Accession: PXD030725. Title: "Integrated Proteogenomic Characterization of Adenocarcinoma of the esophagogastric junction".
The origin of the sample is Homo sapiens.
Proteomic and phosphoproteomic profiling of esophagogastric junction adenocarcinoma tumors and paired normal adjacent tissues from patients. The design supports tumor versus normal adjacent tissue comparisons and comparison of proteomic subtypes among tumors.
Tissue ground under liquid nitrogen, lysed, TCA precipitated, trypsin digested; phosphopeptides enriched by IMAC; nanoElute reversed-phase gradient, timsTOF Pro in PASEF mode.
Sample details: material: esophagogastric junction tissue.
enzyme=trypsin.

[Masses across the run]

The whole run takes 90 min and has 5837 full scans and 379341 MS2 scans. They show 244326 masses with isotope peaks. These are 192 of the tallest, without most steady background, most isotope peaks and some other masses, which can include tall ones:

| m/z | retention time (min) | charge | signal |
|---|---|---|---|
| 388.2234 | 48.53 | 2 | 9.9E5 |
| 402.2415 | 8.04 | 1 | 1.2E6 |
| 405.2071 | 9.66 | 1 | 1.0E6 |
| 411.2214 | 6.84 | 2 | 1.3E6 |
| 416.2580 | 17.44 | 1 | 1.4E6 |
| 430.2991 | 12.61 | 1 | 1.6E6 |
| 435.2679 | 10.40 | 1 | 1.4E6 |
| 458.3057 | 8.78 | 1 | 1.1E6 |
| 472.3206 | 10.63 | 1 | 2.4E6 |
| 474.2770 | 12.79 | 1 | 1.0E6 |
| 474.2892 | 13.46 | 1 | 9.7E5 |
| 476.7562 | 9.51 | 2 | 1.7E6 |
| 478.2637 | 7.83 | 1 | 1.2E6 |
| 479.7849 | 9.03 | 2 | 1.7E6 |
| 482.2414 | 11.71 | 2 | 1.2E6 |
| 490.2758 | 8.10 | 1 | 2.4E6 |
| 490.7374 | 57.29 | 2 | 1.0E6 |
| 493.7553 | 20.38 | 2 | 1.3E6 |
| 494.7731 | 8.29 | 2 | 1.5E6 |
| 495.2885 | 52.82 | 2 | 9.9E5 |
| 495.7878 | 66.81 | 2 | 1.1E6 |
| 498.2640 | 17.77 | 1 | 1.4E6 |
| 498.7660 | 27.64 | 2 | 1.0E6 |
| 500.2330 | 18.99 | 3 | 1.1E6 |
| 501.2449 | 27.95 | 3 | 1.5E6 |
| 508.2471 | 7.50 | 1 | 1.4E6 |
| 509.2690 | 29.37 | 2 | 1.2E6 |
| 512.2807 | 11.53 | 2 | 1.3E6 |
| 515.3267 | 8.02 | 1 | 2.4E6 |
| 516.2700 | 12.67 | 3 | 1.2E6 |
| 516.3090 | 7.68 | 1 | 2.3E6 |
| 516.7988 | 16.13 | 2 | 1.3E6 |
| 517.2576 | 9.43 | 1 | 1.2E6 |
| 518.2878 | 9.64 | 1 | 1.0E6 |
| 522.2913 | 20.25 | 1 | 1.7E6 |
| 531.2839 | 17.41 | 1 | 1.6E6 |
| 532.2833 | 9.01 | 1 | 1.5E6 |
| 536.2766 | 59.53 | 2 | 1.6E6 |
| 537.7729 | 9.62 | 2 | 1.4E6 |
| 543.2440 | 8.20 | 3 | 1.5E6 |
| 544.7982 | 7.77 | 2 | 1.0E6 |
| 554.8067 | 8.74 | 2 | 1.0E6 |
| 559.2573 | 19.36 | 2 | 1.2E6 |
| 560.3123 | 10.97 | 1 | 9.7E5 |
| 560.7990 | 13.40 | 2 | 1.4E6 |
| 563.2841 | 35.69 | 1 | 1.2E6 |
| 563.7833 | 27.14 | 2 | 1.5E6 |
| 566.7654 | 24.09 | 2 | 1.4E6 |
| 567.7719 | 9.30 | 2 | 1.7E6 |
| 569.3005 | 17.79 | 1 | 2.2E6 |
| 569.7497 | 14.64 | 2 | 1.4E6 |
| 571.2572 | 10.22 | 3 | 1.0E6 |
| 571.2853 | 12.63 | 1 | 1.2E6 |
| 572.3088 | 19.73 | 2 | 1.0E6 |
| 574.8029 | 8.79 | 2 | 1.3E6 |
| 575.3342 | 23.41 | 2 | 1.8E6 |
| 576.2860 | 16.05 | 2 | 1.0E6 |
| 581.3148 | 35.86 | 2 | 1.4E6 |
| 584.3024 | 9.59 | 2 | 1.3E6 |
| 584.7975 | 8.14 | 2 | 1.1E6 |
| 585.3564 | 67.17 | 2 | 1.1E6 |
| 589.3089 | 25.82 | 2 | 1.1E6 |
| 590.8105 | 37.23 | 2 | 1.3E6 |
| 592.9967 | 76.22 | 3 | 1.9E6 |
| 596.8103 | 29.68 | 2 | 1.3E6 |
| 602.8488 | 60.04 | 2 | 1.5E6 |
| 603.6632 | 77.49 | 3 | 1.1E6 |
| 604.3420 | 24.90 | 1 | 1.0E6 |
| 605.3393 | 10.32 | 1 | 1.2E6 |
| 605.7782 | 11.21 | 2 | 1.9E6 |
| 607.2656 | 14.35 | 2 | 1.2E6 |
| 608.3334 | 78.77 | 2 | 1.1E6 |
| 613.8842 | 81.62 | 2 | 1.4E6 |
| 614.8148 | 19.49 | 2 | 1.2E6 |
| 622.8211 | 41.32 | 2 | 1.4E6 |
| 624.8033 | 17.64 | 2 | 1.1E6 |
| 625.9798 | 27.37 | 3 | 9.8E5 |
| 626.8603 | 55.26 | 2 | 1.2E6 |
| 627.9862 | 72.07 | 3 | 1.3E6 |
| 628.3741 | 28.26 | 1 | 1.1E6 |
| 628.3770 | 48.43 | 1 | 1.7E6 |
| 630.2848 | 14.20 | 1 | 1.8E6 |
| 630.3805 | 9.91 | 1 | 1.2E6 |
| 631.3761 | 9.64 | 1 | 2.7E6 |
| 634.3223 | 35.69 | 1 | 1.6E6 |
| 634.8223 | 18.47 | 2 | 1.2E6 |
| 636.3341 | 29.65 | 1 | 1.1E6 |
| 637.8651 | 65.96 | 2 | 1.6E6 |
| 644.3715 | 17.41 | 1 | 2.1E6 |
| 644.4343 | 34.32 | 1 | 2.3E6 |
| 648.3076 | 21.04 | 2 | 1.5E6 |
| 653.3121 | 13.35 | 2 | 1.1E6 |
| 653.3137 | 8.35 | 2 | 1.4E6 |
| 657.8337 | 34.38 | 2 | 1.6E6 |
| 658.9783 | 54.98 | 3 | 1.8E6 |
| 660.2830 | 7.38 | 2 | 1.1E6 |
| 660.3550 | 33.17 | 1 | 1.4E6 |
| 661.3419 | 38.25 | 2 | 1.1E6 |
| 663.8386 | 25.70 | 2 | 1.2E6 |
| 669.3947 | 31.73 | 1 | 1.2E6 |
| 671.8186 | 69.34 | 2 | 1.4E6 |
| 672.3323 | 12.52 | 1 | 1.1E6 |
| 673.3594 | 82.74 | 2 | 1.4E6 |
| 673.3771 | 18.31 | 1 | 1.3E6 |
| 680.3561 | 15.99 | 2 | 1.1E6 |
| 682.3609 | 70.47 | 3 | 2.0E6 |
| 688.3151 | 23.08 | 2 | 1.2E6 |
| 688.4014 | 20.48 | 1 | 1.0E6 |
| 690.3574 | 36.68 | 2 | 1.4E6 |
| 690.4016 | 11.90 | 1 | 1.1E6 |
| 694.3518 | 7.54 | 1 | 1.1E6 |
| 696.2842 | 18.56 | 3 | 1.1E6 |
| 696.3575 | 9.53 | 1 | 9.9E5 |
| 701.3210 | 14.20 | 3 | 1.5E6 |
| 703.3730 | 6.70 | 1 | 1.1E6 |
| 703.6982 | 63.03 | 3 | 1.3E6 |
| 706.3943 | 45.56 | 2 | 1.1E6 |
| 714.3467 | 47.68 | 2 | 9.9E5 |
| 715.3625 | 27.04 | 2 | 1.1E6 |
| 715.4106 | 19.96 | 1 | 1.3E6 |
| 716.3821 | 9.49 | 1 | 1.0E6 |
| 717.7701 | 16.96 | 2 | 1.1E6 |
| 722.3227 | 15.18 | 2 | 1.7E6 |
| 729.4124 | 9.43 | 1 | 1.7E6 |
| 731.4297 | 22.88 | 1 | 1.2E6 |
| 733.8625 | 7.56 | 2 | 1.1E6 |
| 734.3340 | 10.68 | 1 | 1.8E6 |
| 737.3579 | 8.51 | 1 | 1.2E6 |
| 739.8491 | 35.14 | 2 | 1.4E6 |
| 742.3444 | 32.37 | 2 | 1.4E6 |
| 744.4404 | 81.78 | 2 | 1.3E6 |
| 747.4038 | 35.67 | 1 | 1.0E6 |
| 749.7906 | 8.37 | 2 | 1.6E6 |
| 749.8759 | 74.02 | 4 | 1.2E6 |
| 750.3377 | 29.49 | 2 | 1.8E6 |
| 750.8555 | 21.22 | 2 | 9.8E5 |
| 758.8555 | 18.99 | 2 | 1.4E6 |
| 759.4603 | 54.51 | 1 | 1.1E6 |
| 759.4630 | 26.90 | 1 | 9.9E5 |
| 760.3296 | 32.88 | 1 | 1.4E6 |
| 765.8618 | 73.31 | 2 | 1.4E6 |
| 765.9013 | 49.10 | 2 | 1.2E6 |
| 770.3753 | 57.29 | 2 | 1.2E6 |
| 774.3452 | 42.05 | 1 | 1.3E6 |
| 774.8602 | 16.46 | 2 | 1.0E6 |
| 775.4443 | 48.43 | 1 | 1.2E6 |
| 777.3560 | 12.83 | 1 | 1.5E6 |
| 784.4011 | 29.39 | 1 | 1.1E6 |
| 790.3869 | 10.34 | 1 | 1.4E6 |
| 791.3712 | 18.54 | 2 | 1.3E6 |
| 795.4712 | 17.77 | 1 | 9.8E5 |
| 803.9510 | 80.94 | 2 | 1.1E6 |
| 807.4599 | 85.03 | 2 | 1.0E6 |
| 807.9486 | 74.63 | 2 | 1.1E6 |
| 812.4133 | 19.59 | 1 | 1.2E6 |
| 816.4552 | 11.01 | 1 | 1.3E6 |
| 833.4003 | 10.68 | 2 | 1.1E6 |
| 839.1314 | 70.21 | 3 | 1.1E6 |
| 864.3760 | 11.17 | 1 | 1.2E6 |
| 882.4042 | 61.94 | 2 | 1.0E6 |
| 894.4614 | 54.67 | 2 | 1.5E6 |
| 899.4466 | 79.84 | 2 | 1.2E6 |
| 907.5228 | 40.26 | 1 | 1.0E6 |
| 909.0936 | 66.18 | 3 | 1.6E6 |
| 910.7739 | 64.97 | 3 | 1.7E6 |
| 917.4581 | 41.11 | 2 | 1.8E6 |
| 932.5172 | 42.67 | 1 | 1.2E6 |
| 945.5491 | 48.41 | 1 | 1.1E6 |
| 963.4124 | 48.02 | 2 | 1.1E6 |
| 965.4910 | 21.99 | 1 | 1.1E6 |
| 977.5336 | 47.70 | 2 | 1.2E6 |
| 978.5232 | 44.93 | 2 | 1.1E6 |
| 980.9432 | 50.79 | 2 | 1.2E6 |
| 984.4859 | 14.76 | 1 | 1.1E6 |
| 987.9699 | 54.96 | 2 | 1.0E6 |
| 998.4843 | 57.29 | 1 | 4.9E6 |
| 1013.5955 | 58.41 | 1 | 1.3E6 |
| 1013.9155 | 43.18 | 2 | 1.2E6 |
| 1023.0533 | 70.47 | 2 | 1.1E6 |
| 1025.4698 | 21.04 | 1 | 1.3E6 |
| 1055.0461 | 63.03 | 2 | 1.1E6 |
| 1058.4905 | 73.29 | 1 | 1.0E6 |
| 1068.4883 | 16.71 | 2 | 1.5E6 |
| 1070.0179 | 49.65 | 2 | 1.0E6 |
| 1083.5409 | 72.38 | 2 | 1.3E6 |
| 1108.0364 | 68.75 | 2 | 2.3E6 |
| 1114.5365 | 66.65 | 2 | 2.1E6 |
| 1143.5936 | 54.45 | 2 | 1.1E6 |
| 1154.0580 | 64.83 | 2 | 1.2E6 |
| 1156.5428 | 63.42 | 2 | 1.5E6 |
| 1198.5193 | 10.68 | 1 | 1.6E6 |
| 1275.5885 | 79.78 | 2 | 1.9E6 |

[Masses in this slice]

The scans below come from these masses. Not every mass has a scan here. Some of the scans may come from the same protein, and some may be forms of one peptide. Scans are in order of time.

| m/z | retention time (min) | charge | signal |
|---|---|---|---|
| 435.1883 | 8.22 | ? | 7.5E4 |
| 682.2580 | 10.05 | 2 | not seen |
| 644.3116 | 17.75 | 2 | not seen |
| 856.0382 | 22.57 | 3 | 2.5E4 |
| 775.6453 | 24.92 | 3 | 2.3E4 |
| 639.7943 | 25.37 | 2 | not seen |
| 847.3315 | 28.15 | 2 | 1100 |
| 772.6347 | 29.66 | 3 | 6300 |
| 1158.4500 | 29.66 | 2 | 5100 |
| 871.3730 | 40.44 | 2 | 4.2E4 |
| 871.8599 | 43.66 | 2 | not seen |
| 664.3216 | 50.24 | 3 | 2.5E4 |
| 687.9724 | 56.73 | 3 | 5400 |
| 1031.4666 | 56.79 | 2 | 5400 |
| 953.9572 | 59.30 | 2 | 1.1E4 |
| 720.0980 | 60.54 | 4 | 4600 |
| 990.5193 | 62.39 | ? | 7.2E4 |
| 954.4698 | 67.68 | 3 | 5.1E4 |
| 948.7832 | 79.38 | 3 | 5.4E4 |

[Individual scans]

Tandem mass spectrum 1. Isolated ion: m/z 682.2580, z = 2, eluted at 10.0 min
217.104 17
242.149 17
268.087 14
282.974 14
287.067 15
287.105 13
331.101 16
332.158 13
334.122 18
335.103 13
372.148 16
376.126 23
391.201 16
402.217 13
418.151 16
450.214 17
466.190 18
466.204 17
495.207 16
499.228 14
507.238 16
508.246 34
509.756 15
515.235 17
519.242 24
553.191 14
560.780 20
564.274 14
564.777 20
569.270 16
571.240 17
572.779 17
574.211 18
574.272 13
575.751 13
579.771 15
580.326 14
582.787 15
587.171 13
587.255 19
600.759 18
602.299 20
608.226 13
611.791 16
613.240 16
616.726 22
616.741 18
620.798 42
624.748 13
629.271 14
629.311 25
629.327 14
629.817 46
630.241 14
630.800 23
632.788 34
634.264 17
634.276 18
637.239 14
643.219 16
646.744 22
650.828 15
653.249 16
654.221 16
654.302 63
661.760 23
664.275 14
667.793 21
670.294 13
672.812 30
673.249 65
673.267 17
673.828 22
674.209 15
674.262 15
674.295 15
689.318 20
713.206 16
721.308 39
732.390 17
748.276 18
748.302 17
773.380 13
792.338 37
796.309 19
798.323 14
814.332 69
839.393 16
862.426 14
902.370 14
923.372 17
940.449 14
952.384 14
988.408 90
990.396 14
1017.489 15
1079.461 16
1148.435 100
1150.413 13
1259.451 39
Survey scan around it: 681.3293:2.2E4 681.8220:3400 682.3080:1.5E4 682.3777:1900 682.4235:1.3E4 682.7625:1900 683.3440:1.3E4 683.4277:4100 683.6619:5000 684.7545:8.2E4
Top hit: NTC[Carbamidomethyl]SSC[Carbamidomethyl]FGDSTK 99%
Labelled peaks: y4 (450.214) | y5 (507.238) | y6 (654.302) | y7 (814.332) | y9 (988.408) | y10 (1148.435) | b3 (376.126) | y7-18 (796.309) | y11-17(2+) (616.726) | prec-18(2+) (673.267)

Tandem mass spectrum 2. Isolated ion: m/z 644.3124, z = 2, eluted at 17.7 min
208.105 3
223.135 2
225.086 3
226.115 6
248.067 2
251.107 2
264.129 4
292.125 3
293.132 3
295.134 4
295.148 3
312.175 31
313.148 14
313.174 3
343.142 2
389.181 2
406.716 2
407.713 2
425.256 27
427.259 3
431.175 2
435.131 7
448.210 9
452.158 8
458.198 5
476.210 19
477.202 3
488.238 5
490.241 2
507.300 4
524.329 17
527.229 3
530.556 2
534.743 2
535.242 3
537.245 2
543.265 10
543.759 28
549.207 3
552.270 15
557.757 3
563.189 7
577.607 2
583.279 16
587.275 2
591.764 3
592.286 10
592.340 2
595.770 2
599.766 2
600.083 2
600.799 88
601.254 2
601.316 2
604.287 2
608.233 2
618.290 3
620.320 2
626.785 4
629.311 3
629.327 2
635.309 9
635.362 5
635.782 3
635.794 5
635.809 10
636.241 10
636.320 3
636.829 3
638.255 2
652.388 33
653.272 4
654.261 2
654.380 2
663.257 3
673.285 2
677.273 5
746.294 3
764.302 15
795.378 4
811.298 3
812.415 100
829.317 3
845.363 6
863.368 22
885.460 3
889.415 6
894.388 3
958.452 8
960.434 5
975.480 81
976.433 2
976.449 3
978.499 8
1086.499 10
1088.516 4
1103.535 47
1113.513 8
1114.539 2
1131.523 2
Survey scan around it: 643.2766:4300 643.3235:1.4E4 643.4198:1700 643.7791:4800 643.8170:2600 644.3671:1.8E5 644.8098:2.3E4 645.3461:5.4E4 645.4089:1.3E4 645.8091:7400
Top hit: SPQYC[Carbamidomethyl]QVIHR 99%
Labelled peaks: y2 (312.175) | y3 (425.256) | y4 (524.329) | y5 (652.388) | y6 (812.415) | y6(2+) (406.716) | y7 (975.480) | y7(2+) (488.238) | y8 (1103.535) | y8(2+) (552.270) | y9(2+) (600.799) | b3 (313.148) | b4 (476.210) | b5 (636.241) | b6 (764.302) | b7 (863.368) | b8 (976.449) | b9 (1113.513) | y2-17 (295.148) | y4-17 (507.300) | y5-17 (635.362) | y6-17 (795.378) | y8-17 (1086.499) | y8-17(2+) (543.759) | y9-17(2+) (592.286) | b3-18 (295.134) | b4-18 (458.198) | b6-18 (746.294) | b7-18 (845.363) | b8-18 (958.452) | prec-18(2+) (635.309) | prec-17(2+) (635.809) | int PQ (226.115) | int PQY (389.181) | int QYC[Carbamidomethyl] (452.158) | int PQYC[Carbamidomethyl] (549.207)

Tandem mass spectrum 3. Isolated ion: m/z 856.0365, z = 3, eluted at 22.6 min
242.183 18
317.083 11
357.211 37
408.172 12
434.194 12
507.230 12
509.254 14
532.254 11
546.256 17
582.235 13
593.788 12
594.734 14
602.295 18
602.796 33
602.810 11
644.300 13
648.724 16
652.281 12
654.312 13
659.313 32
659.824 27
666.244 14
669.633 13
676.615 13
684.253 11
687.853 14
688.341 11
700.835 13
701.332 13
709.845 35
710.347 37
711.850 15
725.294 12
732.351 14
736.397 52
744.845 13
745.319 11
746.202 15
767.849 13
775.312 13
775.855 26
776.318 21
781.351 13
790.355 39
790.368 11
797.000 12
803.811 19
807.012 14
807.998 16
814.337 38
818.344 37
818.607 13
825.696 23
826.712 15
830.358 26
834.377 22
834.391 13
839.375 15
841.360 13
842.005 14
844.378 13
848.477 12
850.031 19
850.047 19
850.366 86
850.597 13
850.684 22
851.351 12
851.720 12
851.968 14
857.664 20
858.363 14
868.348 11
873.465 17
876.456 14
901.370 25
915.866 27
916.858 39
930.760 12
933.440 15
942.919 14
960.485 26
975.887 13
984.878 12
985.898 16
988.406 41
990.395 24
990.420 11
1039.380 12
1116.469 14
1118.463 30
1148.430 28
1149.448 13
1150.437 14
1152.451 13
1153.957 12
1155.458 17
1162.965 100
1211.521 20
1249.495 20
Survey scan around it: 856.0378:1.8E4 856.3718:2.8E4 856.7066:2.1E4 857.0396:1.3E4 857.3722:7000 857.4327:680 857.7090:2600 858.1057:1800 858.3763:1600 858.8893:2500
Against scan 1, this peptide measures about 1202.59 Da heavier. Recurring here: that scan's y6, y7, y9 and y10.
Top hit: LKDELHHSGWNTC[Carbamidomethyl]SSC[Carbamidomethyl]FGDSTK 99%
Labelled peaks: y6 (654.312) | y7 (814.337) | y8 (901.370) | y9 (988.406) | y10 (1148.430) | y11 (1249.495) | y13(2+) (775.312) | y14(2+) (803.811) | y16(2+) (915.866) | y20(2+) (1162.965) | y21(3+) (818.344) | b2 (242.183) | b3 (357.211) | b6 (736.397) | b7 (873.465) | b8 (960.485) | b9(2+) (509.254) | b10(2+) (602.295) | b11(2+) (659.313) | b12(2+) (709.845) | b19(2+) (1116.469) | y17-17(2+) (975.887) | y20-18(2+) (1153.957) | b10-17(2+) (593.788) | b12-18(2+) (700.835) | b12-17(2+) (701.332) | b13-17(2+) (781.351) | prec-18(3+) (850.031) | prec-17(3+) (850.366) | b12(2+) iso1 (710.347)

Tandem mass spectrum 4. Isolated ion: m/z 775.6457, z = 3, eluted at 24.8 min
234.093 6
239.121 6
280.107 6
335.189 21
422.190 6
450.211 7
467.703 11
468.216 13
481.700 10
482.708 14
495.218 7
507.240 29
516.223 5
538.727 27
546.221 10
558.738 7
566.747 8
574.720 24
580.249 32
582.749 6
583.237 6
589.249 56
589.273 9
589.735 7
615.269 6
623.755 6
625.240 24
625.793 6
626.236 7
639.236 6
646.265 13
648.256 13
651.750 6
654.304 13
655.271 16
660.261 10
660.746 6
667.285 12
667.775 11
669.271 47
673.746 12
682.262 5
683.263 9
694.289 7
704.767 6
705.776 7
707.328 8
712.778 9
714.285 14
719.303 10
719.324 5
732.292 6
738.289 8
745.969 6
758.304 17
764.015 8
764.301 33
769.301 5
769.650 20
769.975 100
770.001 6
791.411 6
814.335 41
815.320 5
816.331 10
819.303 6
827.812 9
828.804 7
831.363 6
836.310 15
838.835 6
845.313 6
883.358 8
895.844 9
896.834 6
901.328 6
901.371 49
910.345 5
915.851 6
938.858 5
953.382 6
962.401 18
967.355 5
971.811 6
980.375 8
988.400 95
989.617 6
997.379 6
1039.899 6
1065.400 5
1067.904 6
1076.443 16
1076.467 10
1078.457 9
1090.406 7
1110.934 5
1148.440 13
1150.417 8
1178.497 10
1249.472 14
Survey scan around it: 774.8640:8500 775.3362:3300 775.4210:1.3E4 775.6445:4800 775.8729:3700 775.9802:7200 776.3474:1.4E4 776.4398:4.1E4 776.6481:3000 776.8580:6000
Relative to scan 3, the neutral mass is about 241.17 Da lighter. Recurring here: that scan's y6, y7, y8, y9, y10, y11 and y16(2+). Shifted by that mass, divided by the ion's charge: scan 3's b6 to 495.218 (b4 here), b8 to 719.303 (b6 here), b10(2+) to 481.700 (b8(2+) here), b11(2+) to 538.727 (b9(2+) here), b12(2+) to 589.249 (b10(2+) here).
Top hit: DELHHSGWNTC[Carbamidomethyl]SSC[Carbamidomethyl]FGDSTK 99%
Labelled peaks: y3 (335.189) | y4 (450.211) | y5 (507.240) | y6 (654.304) | y7 (814.335) | y8 (901.371) | y9 (988.400) | y10 (1148.440) | y10(2+) (574.720) | y11 (1249.472) | y11(2+) (625.240) | y12(2+) (682.262) | y16(2+) (915.851) | y18(3+) (694.289) | b4 (495.218) | b6 (719.303) | b8 (962.401) | b8(2+) (481.700) | b9 (1076.443) | b9(2+) (538.727) | b10(2+) (589.249) | b11(2+) (669.271) | b12(2+) (712.778) | b14(2+) (836.310) | y8-18 (883.358) | y12-17(2+) (673.746) | b7-18 (758.304) | b10-18(2+) (580.249) | b11-18(2+) (660.261) | b11-17(2+) (660.746) | b14-17(2+) (827.812) | b15-17(2+) (901.328) | prec-18(3+) (769.650) | prec-17(3+) (769.975)

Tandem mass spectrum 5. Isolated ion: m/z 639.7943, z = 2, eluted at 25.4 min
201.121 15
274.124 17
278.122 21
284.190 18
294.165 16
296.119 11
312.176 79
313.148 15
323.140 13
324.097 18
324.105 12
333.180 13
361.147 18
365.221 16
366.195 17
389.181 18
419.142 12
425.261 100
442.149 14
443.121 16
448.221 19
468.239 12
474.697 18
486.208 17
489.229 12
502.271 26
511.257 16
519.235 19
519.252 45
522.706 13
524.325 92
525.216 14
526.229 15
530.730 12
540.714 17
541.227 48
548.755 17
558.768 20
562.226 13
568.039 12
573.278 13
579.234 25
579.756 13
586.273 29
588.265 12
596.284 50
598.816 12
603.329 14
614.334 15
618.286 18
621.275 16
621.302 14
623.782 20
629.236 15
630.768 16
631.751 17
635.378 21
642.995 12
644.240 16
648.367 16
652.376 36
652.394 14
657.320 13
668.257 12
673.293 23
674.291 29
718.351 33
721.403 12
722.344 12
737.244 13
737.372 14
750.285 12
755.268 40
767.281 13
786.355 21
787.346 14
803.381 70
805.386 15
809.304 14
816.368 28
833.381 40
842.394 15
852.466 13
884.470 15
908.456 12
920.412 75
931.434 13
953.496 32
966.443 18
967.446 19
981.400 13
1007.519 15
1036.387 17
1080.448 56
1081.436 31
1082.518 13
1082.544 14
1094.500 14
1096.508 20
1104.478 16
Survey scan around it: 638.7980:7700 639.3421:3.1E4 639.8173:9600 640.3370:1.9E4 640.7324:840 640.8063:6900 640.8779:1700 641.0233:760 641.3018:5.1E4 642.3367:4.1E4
Against scan 2, the neutral mass is about 9.04 Da lighter. The peaks in common include that scan's b3, y2, y3, y4 and y5. Moved by the same mass: scan 2's b6 to 755.268, b9 to 1104.478, y6 to 803.381, y7 to 966.443, y8 to 1094.500.
Top hit: SPQYC[Trioxidation]QVIHR 90%
Labelled peaks: y2 (312.176) | y3 (425.261) | y4 (524.325) | y5 (652.394) | y6 (803.381) | y7 (966.443) | y8 (1094.500) | y9(2+) (596.284) | b3 (313.148) | b6 (755.268) | b9 (1104.478) | y2-18 (294.165) | y6-17 (786.355) | b3-17 (296.119) | b6-18 (737.244) | int PQY (389.181) | int QYC[Trioxidation] (443.121) | y7 iso1 (967.446)

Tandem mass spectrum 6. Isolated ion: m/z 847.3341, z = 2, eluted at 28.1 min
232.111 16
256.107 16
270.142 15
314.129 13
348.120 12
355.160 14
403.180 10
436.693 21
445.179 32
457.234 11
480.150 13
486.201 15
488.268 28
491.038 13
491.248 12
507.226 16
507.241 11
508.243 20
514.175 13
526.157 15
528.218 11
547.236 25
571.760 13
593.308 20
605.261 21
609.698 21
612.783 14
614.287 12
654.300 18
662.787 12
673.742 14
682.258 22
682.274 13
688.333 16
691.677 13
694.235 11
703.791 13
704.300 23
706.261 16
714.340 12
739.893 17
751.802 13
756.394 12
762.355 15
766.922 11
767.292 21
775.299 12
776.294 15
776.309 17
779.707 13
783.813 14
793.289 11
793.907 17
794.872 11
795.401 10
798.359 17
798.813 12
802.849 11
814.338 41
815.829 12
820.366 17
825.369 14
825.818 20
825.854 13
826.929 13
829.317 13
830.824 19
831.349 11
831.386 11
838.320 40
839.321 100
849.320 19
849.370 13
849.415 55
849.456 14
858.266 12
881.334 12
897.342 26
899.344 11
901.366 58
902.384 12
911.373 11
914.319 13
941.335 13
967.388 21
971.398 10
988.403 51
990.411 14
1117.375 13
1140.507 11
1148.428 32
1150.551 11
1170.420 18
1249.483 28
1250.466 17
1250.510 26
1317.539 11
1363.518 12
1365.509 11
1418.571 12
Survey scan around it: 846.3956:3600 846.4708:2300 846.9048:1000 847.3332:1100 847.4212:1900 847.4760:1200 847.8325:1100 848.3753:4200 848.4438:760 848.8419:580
Relative to scan 1, the neutral mass is about 330.15 Da heavier. The peaks in common include that scan's y5, y6, y7, y9 and y10.
Top hit: SGWNTC[Carbamidomethyl]SSC[Carbamidomethyl]FGDSTK 99%
Labelled peaks: y5 (507.241) | y6 (654.300) | y7 (814.338) | y8 (901.366) | y9 (988.403) | y10 (1148.428) | y11 (1249.483) | y12 (1363.518) | y12(2+) (682.274) | y13(2+) (775.299) | b4 (445.179) | b6 (706.261) | b7 (793.289) | y9-17(2+) (486.201) | y12-17(2+) (673.742) | b5-18 (528.218) | b10-17 (1170.420) | prec-18(2+) (838.320) | int C[Carbamidomethyl]FGD (480.150)

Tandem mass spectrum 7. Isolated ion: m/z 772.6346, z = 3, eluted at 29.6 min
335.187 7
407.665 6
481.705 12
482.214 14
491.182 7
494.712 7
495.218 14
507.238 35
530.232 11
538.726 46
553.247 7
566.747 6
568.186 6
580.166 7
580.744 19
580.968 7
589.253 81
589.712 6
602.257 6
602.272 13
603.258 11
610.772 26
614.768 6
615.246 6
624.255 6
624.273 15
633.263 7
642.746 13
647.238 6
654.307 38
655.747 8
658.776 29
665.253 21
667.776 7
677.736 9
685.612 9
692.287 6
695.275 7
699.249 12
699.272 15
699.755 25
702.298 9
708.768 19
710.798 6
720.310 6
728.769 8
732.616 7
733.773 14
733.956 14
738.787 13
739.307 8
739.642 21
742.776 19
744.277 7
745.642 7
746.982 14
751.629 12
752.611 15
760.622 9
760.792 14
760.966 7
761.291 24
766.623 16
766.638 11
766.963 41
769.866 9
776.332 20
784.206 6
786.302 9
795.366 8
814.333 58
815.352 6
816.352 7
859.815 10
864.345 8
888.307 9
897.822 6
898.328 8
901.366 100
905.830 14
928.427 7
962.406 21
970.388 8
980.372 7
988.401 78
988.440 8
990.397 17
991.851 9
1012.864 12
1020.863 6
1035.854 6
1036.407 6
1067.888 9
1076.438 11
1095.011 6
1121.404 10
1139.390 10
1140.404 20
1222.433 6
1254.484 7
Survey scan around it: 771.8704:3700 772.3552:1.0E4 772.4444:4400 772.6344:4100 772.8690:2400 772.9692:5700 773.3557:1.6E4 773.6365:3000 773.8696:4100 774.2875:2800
Relative to scan 4, the neutral mass is about 9.03 Da lighter. The peaks in common include scan 4's b9(2+), b10(2+), y3, y5, y6, y7, y8 and y9. Shifted by that mass, divided by the ion's charge: scan 4's y10 to 1139.390, y12(2+) to 677.736.
Top hit: DELHHSGWNTC[Trioxidation]SSC[Carbamidomethyl]FGDSTK 90%
Labelled peaks: y3 (335.187) | y5 (507.238) | y6 (654.307) | y7 (814.333) | y7(2+) (407.665) | y8 (901.366) | y9 (988.401) | y10 (1139.390) | y12(2+) (677.736) | y18(2+) (1036.407) | b4 (495.218) | b7 (776.332) | b8 (962.406) | b8(2+) (481.705) | b9 (1076.438) | b9(2+) (538.726) | b10(2+) (589.253) | y9-18 (970.388) | y11-18 (1222.433) | b10-17(2+) (580.744) | b11-18(2+) (655.747) | b12-18(2+) (699.249) | b12-17(2+) (699.755) | b13-18(2+) (742.776) | prec-18(3+) (766.638) | prec-17(3+) (766.963)

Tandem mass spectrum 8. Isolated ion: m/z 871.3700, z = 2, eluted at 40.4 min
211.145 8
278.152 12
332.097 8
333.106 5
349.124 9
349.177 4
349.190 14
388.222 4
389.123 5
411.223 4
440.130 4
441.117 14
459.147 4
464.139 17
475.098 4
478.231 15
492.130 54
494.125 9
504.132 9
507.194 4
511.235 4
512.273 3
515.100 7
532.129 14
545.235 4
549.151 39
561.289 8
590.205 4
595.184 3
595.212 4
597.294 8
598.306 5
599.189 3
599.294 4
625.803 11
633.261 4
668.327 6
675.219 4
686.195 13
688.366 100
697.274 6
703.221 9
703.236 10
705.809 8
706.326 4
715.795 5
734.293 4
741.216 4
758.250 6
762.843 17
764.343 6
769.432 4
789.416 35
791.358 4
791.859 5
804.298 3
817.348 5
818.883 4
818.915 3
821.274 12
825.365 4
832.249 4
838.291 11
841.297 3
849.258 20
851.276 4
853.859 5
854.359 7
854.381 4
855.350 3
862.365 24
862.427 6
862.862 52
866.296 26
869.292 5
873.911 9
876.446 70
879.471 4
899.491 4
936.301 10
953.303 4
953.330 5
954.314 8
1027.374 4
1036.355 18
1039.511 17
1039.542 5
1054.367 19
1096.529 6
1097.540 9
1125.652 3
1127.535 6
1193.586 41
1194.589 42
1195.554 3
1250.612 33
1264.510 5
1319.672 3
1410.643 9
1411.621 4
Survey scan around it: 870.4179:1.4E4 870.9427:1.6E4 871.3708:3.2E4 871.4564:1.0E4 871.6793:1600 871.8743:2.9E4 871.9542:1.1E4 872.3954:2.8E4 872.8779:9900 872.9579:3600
Top hit: C[Carbamidomethyl]GNC[Carbamidomethyl]GPGYSTPLEAMK 99%
Labelled peaks: y2 (278.152) | y3 (349.190) | y4 (478.231) | y6 (688.366) | y7 (789.416) | y8 (876.446) | y9 (1039.511) | y10 (1096.529) | y11 (1193.586) | y11(2+) (597.294) | y12 (1250.612) | y12(2+) (625.803) | y13 (1410.643) | y14(2+) (762.843) | y15(2+) (791.358) | b3 (332.097) | b4 (492.130) | b5 (549.151) | b7 (703.236) | b8 (866.296) | b9 (953.330) | b10 (1054.367) | b12 (1264.510) | b4-17 (475.098) | b5-17 (532.129) | b7-17 (686.195) | b8-17 (849.258) | b9-17 (936.301) | b10-18 (1036.355) | a4 (464.139) | a8 (838.291) | prec-18(2+) (862.365) | prec-17(2+) (862.862) | int PL (211.145) | int GNC[Carbamidomethyl]G (389.123) | int PLEA (411.223) | y15(2+) iso1 (791.859) | y11 iso1 (1194.589)

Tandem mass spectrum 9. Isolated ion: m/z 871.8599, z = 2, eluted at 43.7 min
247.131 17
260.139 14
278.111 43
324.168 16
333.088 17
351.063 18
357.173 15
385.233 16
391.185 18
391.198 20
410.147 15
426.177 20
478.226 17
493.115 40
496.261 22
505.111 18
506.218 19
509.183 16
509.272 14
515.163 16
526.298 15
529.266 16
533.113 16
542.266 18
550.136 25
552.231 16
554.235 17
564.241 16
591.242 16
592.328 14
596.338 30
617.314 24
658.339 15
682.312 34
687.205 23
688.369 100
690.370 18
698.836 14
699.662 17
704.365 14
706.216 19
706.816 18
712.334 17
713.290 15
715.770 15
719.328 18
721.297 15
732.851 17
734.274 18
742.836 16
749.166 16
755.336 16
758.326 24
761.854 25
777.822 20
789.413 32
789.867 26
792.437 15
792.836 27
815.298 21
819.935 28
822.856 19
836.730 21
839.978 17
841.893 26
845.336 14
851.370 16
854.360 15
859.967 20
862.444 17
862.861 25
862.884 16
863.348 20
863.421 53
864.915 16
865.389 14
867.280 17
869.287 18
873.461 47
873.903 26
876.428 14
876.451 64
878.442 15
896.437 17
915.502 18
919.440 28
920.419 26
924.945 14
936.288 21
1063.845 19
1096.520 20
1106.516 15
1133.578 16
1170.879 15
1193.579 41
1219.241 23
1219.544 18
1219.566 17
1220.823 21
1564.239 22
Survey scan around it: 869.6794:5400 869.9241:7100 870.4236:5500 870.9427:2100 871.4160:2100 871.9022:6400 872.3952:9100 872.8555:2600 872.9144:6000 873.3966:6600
Compared with scan 8, the neutral mass is about 0.98 Da heavier. Recurring here: that scan's y4, y6, y7, y8, y10 and y11. Shifted by that mass: that scan's b4 to 493.115, b5 to 550.136, b8 to 867.280.
Top hit: C[Carbamidomethyl]GN[Deamidated]C[Carbamidomethyl]GPGYSTPLEAMK 98%
Labelled peaks: y4 (478.226) | y6 (688.369) | y7 (789.413) | y8 (876.451) | y10 (1096.520) | y11 (1193.579) | b3 (333.088) | b4 (493.115) | b5 (550.136) | b8 (867.280) | y2-18 (260.139) | b5-17 (533.113) | b9-18 (936.288) | prec-18(2+) (862.861) | prec-17(2+) (863.348) | int PLEAM (542.266)

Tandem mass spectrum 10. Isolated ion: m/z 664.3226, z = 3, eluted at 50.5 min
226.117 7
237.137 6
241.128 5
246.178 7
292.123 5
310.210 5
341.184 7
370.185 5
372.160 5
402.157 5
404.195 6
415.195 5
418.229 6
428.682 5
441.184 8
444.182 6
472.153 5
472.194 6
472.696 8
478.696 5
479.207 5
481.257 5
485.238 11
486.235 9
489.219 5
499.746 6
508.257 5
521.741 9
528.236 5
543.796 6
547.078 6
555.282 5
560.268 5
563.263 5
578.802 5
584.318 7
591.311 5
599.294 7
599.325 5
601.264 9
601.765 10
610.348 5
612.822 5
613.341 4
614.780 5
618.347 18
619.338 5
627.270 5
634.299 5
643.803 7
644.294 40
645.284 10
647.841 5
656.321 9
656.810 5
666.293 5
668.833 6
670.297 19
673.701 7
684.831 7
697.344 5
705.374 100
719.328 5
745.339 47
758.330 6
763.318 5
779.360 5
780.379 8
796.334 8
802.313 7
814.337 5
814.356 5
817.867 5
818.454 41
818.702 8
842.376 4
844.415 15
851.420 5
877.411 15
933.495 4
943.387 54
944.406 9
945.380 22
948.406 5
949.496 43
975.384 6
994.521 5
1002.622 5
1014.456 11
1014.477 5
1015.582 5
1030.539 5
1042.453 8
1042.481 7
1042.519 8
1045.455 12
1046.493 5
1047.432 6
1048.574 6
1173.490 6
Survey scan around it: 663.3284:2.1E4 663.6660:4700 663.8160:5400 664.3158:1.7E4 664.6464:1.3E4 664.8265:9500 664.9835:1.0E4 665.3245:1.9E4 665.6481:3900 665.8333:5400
Top hit: TSHC[Carbamidomethyl]LASGEVMISSLGDVK 99%
Labelled peaks: y2 (246.178) | y4 (418.229) | y6 (618.347) | y7 (705.374) | y8 (818.454) | y9 (949.496) | y10 (1048.574) | b6 (670.297) | b8 (814.356) | b9 (943.387) | b9(2+) (472.194) | b10 (1042.453) | b10(2+) (521.741) | b11 (1173.490) | b12(2+) (643.803) | y10-18 (1030.539) | b8-18 (796.334) | a10 (1014.456)

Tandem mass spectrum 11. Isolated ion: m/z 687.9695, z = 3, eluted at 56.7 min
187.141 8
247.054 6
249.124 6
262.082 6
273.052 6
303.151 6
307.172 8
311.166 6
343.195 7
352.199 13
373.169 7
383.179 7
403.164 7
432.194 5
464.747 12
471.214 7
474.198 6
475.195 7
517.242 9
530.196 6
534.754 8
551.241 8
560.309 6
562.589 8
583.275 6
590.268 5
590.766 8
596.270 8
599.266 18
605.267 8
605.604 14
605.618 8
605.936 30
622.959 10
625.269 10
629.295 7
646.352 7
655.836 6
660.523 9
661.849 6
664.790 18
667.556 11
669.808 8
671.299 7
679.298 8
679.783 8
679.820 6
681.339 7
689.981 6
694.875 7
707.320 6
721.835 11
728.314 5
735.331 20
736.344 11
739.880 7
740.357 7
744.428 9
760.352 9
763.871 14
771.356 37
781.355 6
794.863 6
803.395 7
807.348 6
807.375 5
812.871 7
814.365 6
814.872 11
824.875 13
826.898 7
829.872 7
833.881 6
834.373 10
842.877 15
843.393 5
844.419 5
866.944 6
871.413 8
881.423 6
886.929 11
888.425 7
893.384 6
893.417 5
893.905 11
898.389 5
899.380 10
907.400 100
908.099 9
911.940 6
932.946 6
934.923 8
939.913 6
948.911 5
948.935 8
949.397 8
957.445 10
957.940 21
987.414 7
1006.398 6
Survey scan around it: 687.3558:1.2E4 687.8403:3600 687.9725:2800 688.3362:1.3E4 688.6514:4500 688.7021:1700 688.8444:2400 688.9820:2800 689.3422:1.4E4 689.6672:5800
Top hit: C[Carbamidomethyl]ELAFLHTSHC[Carbamidomethyl]LASGEVM 99%
Labelled peaks: y2 (249.124) | y11(2+) (596.270) | y12(2+) (664.790) | y14(2+) (794.863) | y16(2+) (886.929) | b3 (403.164) | b4 (474.198) | b7 (871.413) | b12(2+) (735.331) | b14(2+) (814.365) | b15(2+) (842.877) | b16(2+) (907.400) | b15-18(2+) (833.881) | b16-18(2+) (898.389) | a2 (262.082) | int LHT (352.199) | int SGEV (373.169) | b14(2+) iso1 (814.872)

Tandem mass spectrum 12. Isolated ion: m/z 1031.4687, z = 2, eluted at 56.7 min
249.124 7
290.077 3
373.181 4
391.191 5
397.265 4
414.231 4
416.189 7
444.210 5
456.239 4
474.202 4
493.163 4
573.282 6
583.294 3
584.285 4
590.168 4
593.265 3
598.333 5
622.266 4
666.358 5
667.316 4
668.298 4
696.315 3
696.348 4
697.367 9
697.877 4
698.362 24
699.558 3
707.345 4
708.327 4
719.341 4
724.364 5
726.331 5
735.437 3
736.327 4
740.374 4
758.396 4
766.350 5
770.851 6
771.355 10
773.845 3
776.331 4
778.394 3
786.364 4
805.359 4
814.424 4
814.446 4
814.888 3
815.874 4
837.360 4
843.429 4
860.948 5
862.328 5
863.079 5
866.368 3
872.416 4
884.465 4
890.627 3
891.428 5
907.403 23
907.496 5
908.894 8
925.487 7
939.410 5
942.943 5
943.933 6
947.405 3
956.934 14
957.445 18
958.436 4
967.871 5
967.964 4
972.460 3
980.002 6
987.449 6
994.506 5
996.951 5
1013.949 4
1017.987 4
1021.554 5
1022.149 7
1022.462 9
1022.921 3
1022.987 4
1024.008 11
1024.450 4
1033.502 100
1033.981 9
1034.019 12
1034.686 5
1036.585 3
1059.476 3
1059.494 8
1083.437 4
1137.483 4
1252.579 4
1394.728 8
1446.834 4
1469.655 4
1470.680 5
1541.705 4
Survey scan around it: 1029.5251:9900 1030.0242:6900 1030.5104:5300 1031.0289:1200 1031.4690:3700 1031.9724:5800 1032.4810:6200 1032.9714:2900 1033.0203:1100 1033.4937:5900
The same neutral mass as scan 11, in a different charge state and at about the same time. Recurring here: scan 11's b4, b16(2+) and y2.
Top hit: C[Carbamidomethyl]ELAFLHTSHC[Carbamidomethyl]LASGEVM 98%
Labelled peaks: y2 (249.124) | y6 (593.265) | y8 (866.368) | b2 (290.077) | b4 (474.202) | b8 (972.460) | b9 (1059.494) | b12 (1469.655) | b13(2+) (770.851) | b16(2+) (907.403) | b17(2+) (956.934) | b12-18(2+) (726.331) | b14-18(2+) (805.359) | prec-18(2+) (1022.462) | b13(2+) iso1 (771.355)

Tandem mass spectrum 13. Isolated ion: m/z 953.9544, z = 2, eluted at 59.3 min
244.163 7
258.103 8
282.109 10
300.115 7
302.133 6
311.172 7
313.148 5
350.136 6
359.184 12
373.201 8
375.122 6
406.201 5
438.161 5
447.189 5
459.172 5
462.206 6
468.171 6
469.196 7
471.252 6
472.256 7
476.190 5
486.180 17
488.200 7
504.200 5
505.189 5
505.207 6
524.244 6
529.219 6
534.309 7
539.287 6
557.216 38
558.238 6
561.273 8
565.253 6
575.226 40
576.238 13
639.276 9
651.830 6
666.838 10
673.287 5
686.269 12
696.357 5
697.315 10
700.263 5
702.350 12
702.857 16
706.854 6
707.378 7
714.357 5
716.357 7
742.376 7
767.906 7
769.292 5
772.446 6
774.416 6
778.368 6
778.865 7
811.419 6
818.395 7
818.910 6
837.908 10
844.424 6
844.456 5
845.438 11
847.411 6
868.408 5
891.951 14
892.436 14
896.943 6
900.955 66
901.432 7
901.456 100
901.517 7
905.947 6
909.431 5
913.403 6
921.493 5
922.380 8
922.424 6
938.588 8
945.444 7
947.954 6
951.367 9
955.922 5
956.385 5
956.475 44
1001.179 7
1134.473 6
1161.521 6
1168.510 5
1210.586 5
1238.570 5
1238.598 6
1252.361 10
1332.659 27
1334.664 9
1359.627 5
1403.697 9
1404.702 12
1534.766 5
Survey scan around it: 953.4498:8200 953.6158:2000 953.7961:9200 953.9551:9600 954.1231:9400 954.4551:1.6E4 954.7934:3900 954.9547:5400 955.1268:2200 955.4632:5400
Top hit: N[Deamidated]TGTEAPDYLATVDVDPK 50%
Labelled peaks: y2 (244.163) | y8 (844.424) | y12 (1332.659) | y12(2+) (666.838) | y13 (1403.697) | y13(2+) (702.350) | b6 (575.226) | b11 (1134.473) | b5-18 (486.180) | b6-18 (557.216) | b8-18 (769.292) | y13(2+) iso1 (702.857) | y13 iso1 (1404.702)

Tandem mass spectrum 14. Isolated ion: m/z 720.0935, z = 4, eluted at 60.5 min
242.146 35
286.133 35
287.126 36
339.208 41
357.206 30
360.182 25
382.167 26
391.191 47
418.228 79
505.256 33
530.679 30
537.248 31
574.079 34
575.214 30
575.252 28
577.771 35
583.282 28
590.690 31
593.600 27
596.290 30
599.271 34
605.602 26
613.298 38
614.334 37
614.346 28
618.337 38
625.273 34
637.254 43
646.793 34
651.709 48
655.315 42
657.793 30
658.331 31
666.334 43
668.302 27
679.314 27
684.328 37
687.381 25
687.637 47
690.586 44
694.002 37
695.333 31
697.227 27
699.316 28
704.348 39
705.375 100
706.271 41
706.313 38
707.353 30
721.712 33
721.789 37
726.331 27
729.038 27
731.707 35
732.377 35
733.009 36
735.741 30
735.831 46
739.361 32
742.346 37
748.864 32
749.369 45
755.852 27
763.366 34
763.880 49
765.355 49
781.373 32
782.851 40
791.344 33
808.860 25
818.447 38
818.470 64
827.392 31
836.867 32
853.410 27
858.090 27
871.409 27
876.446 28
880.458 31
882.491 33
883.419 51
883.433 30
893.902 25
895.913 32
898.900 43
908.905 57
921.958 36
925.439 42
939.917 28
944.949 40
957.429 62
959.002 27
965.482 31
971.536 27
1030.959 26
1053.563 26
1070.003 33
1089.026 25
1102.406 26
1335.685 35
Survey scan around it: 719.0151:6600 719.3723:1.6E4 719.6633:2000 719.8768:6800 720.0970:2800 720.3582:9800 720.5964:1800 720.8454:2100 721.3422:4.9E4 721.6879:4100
Compared with scan 10, the neutral mass is about 886.40 Da heavier. The peaks in common include scan 10's y4, y6, y7 and y8.
Top hit: C[Carbamidomethyl]ELAFLHTSHC[Carbamidomethyl]LASGEVM[Oxidation]ISSLGDVK 60%
Labelled peaks: y4 (418.228) | y6 (618.337) | y7 (705.375) | y8 (818.470) | y9 (965.482) | b7 (871.409) | y7-18 (687.381) | y18-17(2+) (944.949) | b7-18 (853.410) | b12-18(2+) (726.331)

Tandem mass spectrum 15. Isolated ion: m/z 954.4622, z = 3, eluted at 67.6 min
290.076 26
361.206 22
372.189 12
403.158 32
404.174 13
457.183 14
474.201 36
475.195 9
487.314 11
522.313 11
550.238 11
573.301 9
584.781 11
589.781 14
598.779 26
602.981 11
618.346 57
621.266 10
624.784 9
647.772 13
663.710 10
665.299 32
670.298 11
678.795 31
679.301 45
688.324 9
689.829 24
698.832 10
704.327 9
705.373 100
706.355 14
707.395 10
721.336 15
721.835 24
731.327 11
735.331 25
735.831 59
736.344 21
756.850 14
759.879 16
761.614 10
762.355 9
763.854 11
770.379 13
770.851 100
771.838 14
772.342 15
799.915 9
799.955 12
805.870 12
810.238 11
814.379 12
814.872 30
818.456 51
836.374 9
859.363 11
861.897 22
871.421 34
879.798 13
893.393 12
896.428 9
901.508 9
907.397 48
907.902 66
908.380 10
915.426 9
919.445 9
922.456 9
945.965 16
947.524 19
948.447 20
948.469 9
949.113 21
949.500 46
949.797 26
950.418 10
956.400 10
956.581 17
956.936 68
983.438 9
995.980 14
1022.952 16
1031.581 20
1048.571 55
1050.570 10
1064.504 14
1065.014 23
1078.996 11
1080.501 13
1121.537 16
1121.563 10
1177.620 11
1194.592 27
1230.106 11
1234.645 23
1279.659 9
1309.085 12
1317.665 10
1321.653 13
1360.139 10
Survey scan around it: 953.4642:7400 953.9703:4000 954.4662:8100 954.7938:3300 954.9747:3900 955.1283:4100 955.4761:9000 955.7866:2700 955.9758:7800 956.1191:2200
Against scan 12, this peptide measures about 799.44 Da heavier. Shared peaks include that scan's b2, b4, b13(2+), b16(2+) and b17(2+). Moved by the same mass: scan 12's y2 to 1048.571 (y10 here).
Top hit: C[Carbamidomethyl]ELAFLHTSHC[Carbamidomethyl]LASGEVMISSLGDVK 99%
Labelled peaks: y3 (361.206) | y6 (618.346) | y7 (705.373) | y8 (818.456) | y9 (949.500) | y10 (1048.571) | y11 (1177.620) | y12 (1234.645) | y13 (1321.653) | y19(2+) (995.980) | y20(2+) (1064.504) | y22(2+) (1194.592) | y23(2+) (1230.106) | b2 (290.076) | b3 (403.158) | b4 (474.201) | b5 (621.266) | b7 (871.421) | b10(2+) (598.779) | b11(2+) (678.795) | b12(2+) (735.331) | b13(2+) (770.851) | b14(2+) (814.379) | b16(2+) (907.397) | b17(2+) (956.936) | b19(2+) (1078.996) | b10-18(2+) (589.781) | prec-18(3+) (948.447) | b11(2+) iso1 (679.301) | b16(2+) iso1 (907.902) | y20(2+) iso1 (1065.014)

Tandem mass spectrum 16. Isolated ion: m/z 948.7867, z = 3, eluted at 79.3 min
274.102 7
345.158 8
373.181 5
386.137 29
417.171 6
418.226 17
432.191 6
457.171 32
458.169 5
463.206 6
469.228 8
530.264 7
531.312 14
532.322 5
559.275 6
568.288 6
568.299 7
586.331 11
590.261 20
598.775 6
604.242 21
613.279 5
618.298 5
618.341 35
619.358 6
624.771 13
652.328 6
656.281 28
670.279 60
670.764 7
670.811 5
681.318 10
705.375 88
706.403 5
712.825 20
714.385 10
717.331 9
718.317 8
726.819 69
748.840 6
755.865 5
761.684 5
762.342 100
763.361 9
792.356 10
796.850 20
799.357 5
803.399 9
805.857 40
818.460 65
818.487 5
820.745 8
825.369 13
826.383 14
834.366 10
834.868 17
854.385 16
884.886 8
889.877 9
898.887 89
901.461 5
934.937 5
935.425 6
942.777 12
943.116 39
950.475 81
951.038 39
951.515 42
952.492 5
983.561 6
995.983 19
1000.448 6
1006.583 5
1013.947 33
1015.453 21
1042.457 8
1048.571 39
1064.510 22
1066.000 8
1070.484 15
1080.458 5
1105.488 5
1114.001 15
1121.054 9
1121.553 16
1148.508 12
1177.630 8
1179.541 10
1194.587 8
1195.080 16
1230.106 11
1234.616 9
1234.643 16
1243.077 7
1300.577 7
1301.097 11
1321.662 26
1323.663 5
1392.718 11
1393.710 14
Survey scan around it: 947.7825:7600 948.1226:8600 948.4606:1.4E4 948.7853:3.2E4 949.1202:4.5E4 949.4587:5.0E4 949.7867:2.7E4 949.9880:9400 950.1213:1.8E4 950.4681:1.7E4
Compared with scan 15, the neutral mass is about 17.03 Da lighter. The peaks in common include that scan's y8, y10, y12, y13, y19(2+), y20(2+), y22(2+) and y23(2+). Shifted by that mass, divided by the ion's charge: scan 15's b3 to 386.137, b4 to 457.171, b5 to 604.242, b7 to 854.385, b10(2+) to 590.261.
Top hit: C[Pyro-carbamidomethyl]ELAFLHTSHC[Carbamidomethyl]LASGEVMISSLGDVK 70%
Labelled peaks: y4 (418.226) | y5 (531.312) | y6 (618.341) | y7 (705.375) | y8 (818.460) | y10 (1048.571) | y12 (1234.643) | y13 (1321.662) | y19(2+) (995.983) | y20(2+) (1064.510) | y21(2+) (1121.054) | y22(2+) (1194.587) | y23(2+) (1230.106) | b3 (386.137) | b4 (457.171) | b5 (604.242) | b6 (717.331) | b7 (854.385) | b9 (1042.457) | b10(2+) (590.261) | b11(2+) (670.279) | b12(2+) (726.819) | b13(2+) (762.342) | b14(2+) (805.857) | b15(2+) (834.366) | b16(2+) (898.887) | b18(2+) (1013.947) | b19(2+) (1070.484) | b20(2+) (1114.001) | y13-18(2+) (652.328) | b14-18(2+) (796.850) | b15-18(2+) (825.369) | b16-18(2+) (889.877) | b21-18(2+) (1148.508) | prec-18(3+) (942.777) | prec-17(3+) (943.116) | int SGE (274.102) | int C[Carbamidomethyl]LA (345.158) | int C[Carbamidomethyl]LAS (432.191) | int HTSH (463.206) | b15(2+) iso1 (834.868) | y21(2+) iso1 (1121.553) | y22(2+) iso1 (1195.080)

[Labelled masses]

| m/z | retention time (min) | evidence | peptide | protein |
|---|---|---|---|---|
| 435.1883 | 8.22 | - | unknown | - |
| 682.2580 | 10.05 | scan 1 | NTC[Carbamidomethyl]SSC[Carbamidomethyl]FGDSTK | SELENBP1 |
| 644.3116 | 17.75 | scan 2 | SPQYC[Carbamidomethyl]QVIHR | SELENBP1 |
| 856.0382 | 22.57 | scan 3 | LKDELHHSGWNTC[Carbamidomethyl]SSC[Carbamidomethyl]FGDSTK | SELENBP1 |
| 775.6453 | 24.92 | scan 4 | DELHHSGWNTC[Carbamidomethyl]SSC[Carbamidomethyl]FGDSTK | SELENBP1 |
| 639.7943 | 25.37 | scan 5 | SPQYC[Trioxidation]QVIHR | SELENBP1 |
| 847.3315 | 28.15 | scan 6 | SGWNTC[Carbamidomethyl]SSC[Carbamidomethyl]FGDSTK | SELENBP1 |
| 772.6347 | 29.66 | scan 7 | DELHHSGWNTC[Trioxidation]SSC[Carbamidomethyl]FGDSTK | SELENBP1 |
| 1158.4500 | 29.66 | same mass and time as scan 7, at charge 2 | DELHHSGWNTC[Trioxidation]SSC[Carbamidomethyl]FGDSTK | SELENBP1 |
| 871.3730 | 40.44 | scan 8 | C[Carbamidomethyl]GNC[Carbamidomethyl]GPGYSTPLEAMK | SELENBP1 |
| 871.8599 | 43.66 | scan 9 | C[Carbamidomethyl]GN[Deamidated]C[Carbamidomethyl]GPGYSTPLEAMK | SELENBP1 |
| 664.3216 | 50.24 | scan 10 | TSHC[Carbamidomethyl]LASGEVMISSLGDVK | SELENBP1 |
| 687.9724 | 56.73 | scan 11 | C[Carbamidomethyl]ELAFLHTSHC[Carbamidomethyl]LASGEVM | SELENBP1 |
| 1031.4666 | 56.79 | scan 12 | C[Carbamidomethyl]ELAFLHTSHC[Carbamidomethyl]LASGEVM | SELENBP1 |
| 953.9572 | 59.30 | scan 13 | N[Deamidated]TGTEAPDYLATVDVDPK (only a guess) | SELENBP1, if the peptide is right |
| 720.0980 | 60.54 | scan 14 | C[Carbamidomethyl]ELAFLHTSHC[Carbamidomethyl]LASGEVM[Oxidation]ISSLGDVK (uncertain) | SELENBP1, if the peptide is right |
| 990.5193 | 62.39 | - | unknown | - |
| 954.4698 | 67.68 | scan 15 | C[Carbamidomethyl]ELAFLHTSHC[Carbamidomethyl]LASGEVMISSLGDVK | SELENBP1 |
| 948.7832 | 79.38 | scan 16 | C[Pyro-carbamidomethyl]ELAFLHTSHC[Carbamidomethyl]LASGEVMISSLGDVK (uncertain) | SELENBP1, if the peptide is right |

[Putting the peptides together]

- Scans 1, 2, 3, 4, 5, 6, 7, 8, 9, 10, 11, 12 and 15: 9 peptides of Methanethiol oxidase (SELENBP1, Q13228). These scans cover residues 5-20, 53-62, 68-89 and 131-156 of its 472 residues. Scans 13, 14 and 16 may belong here too.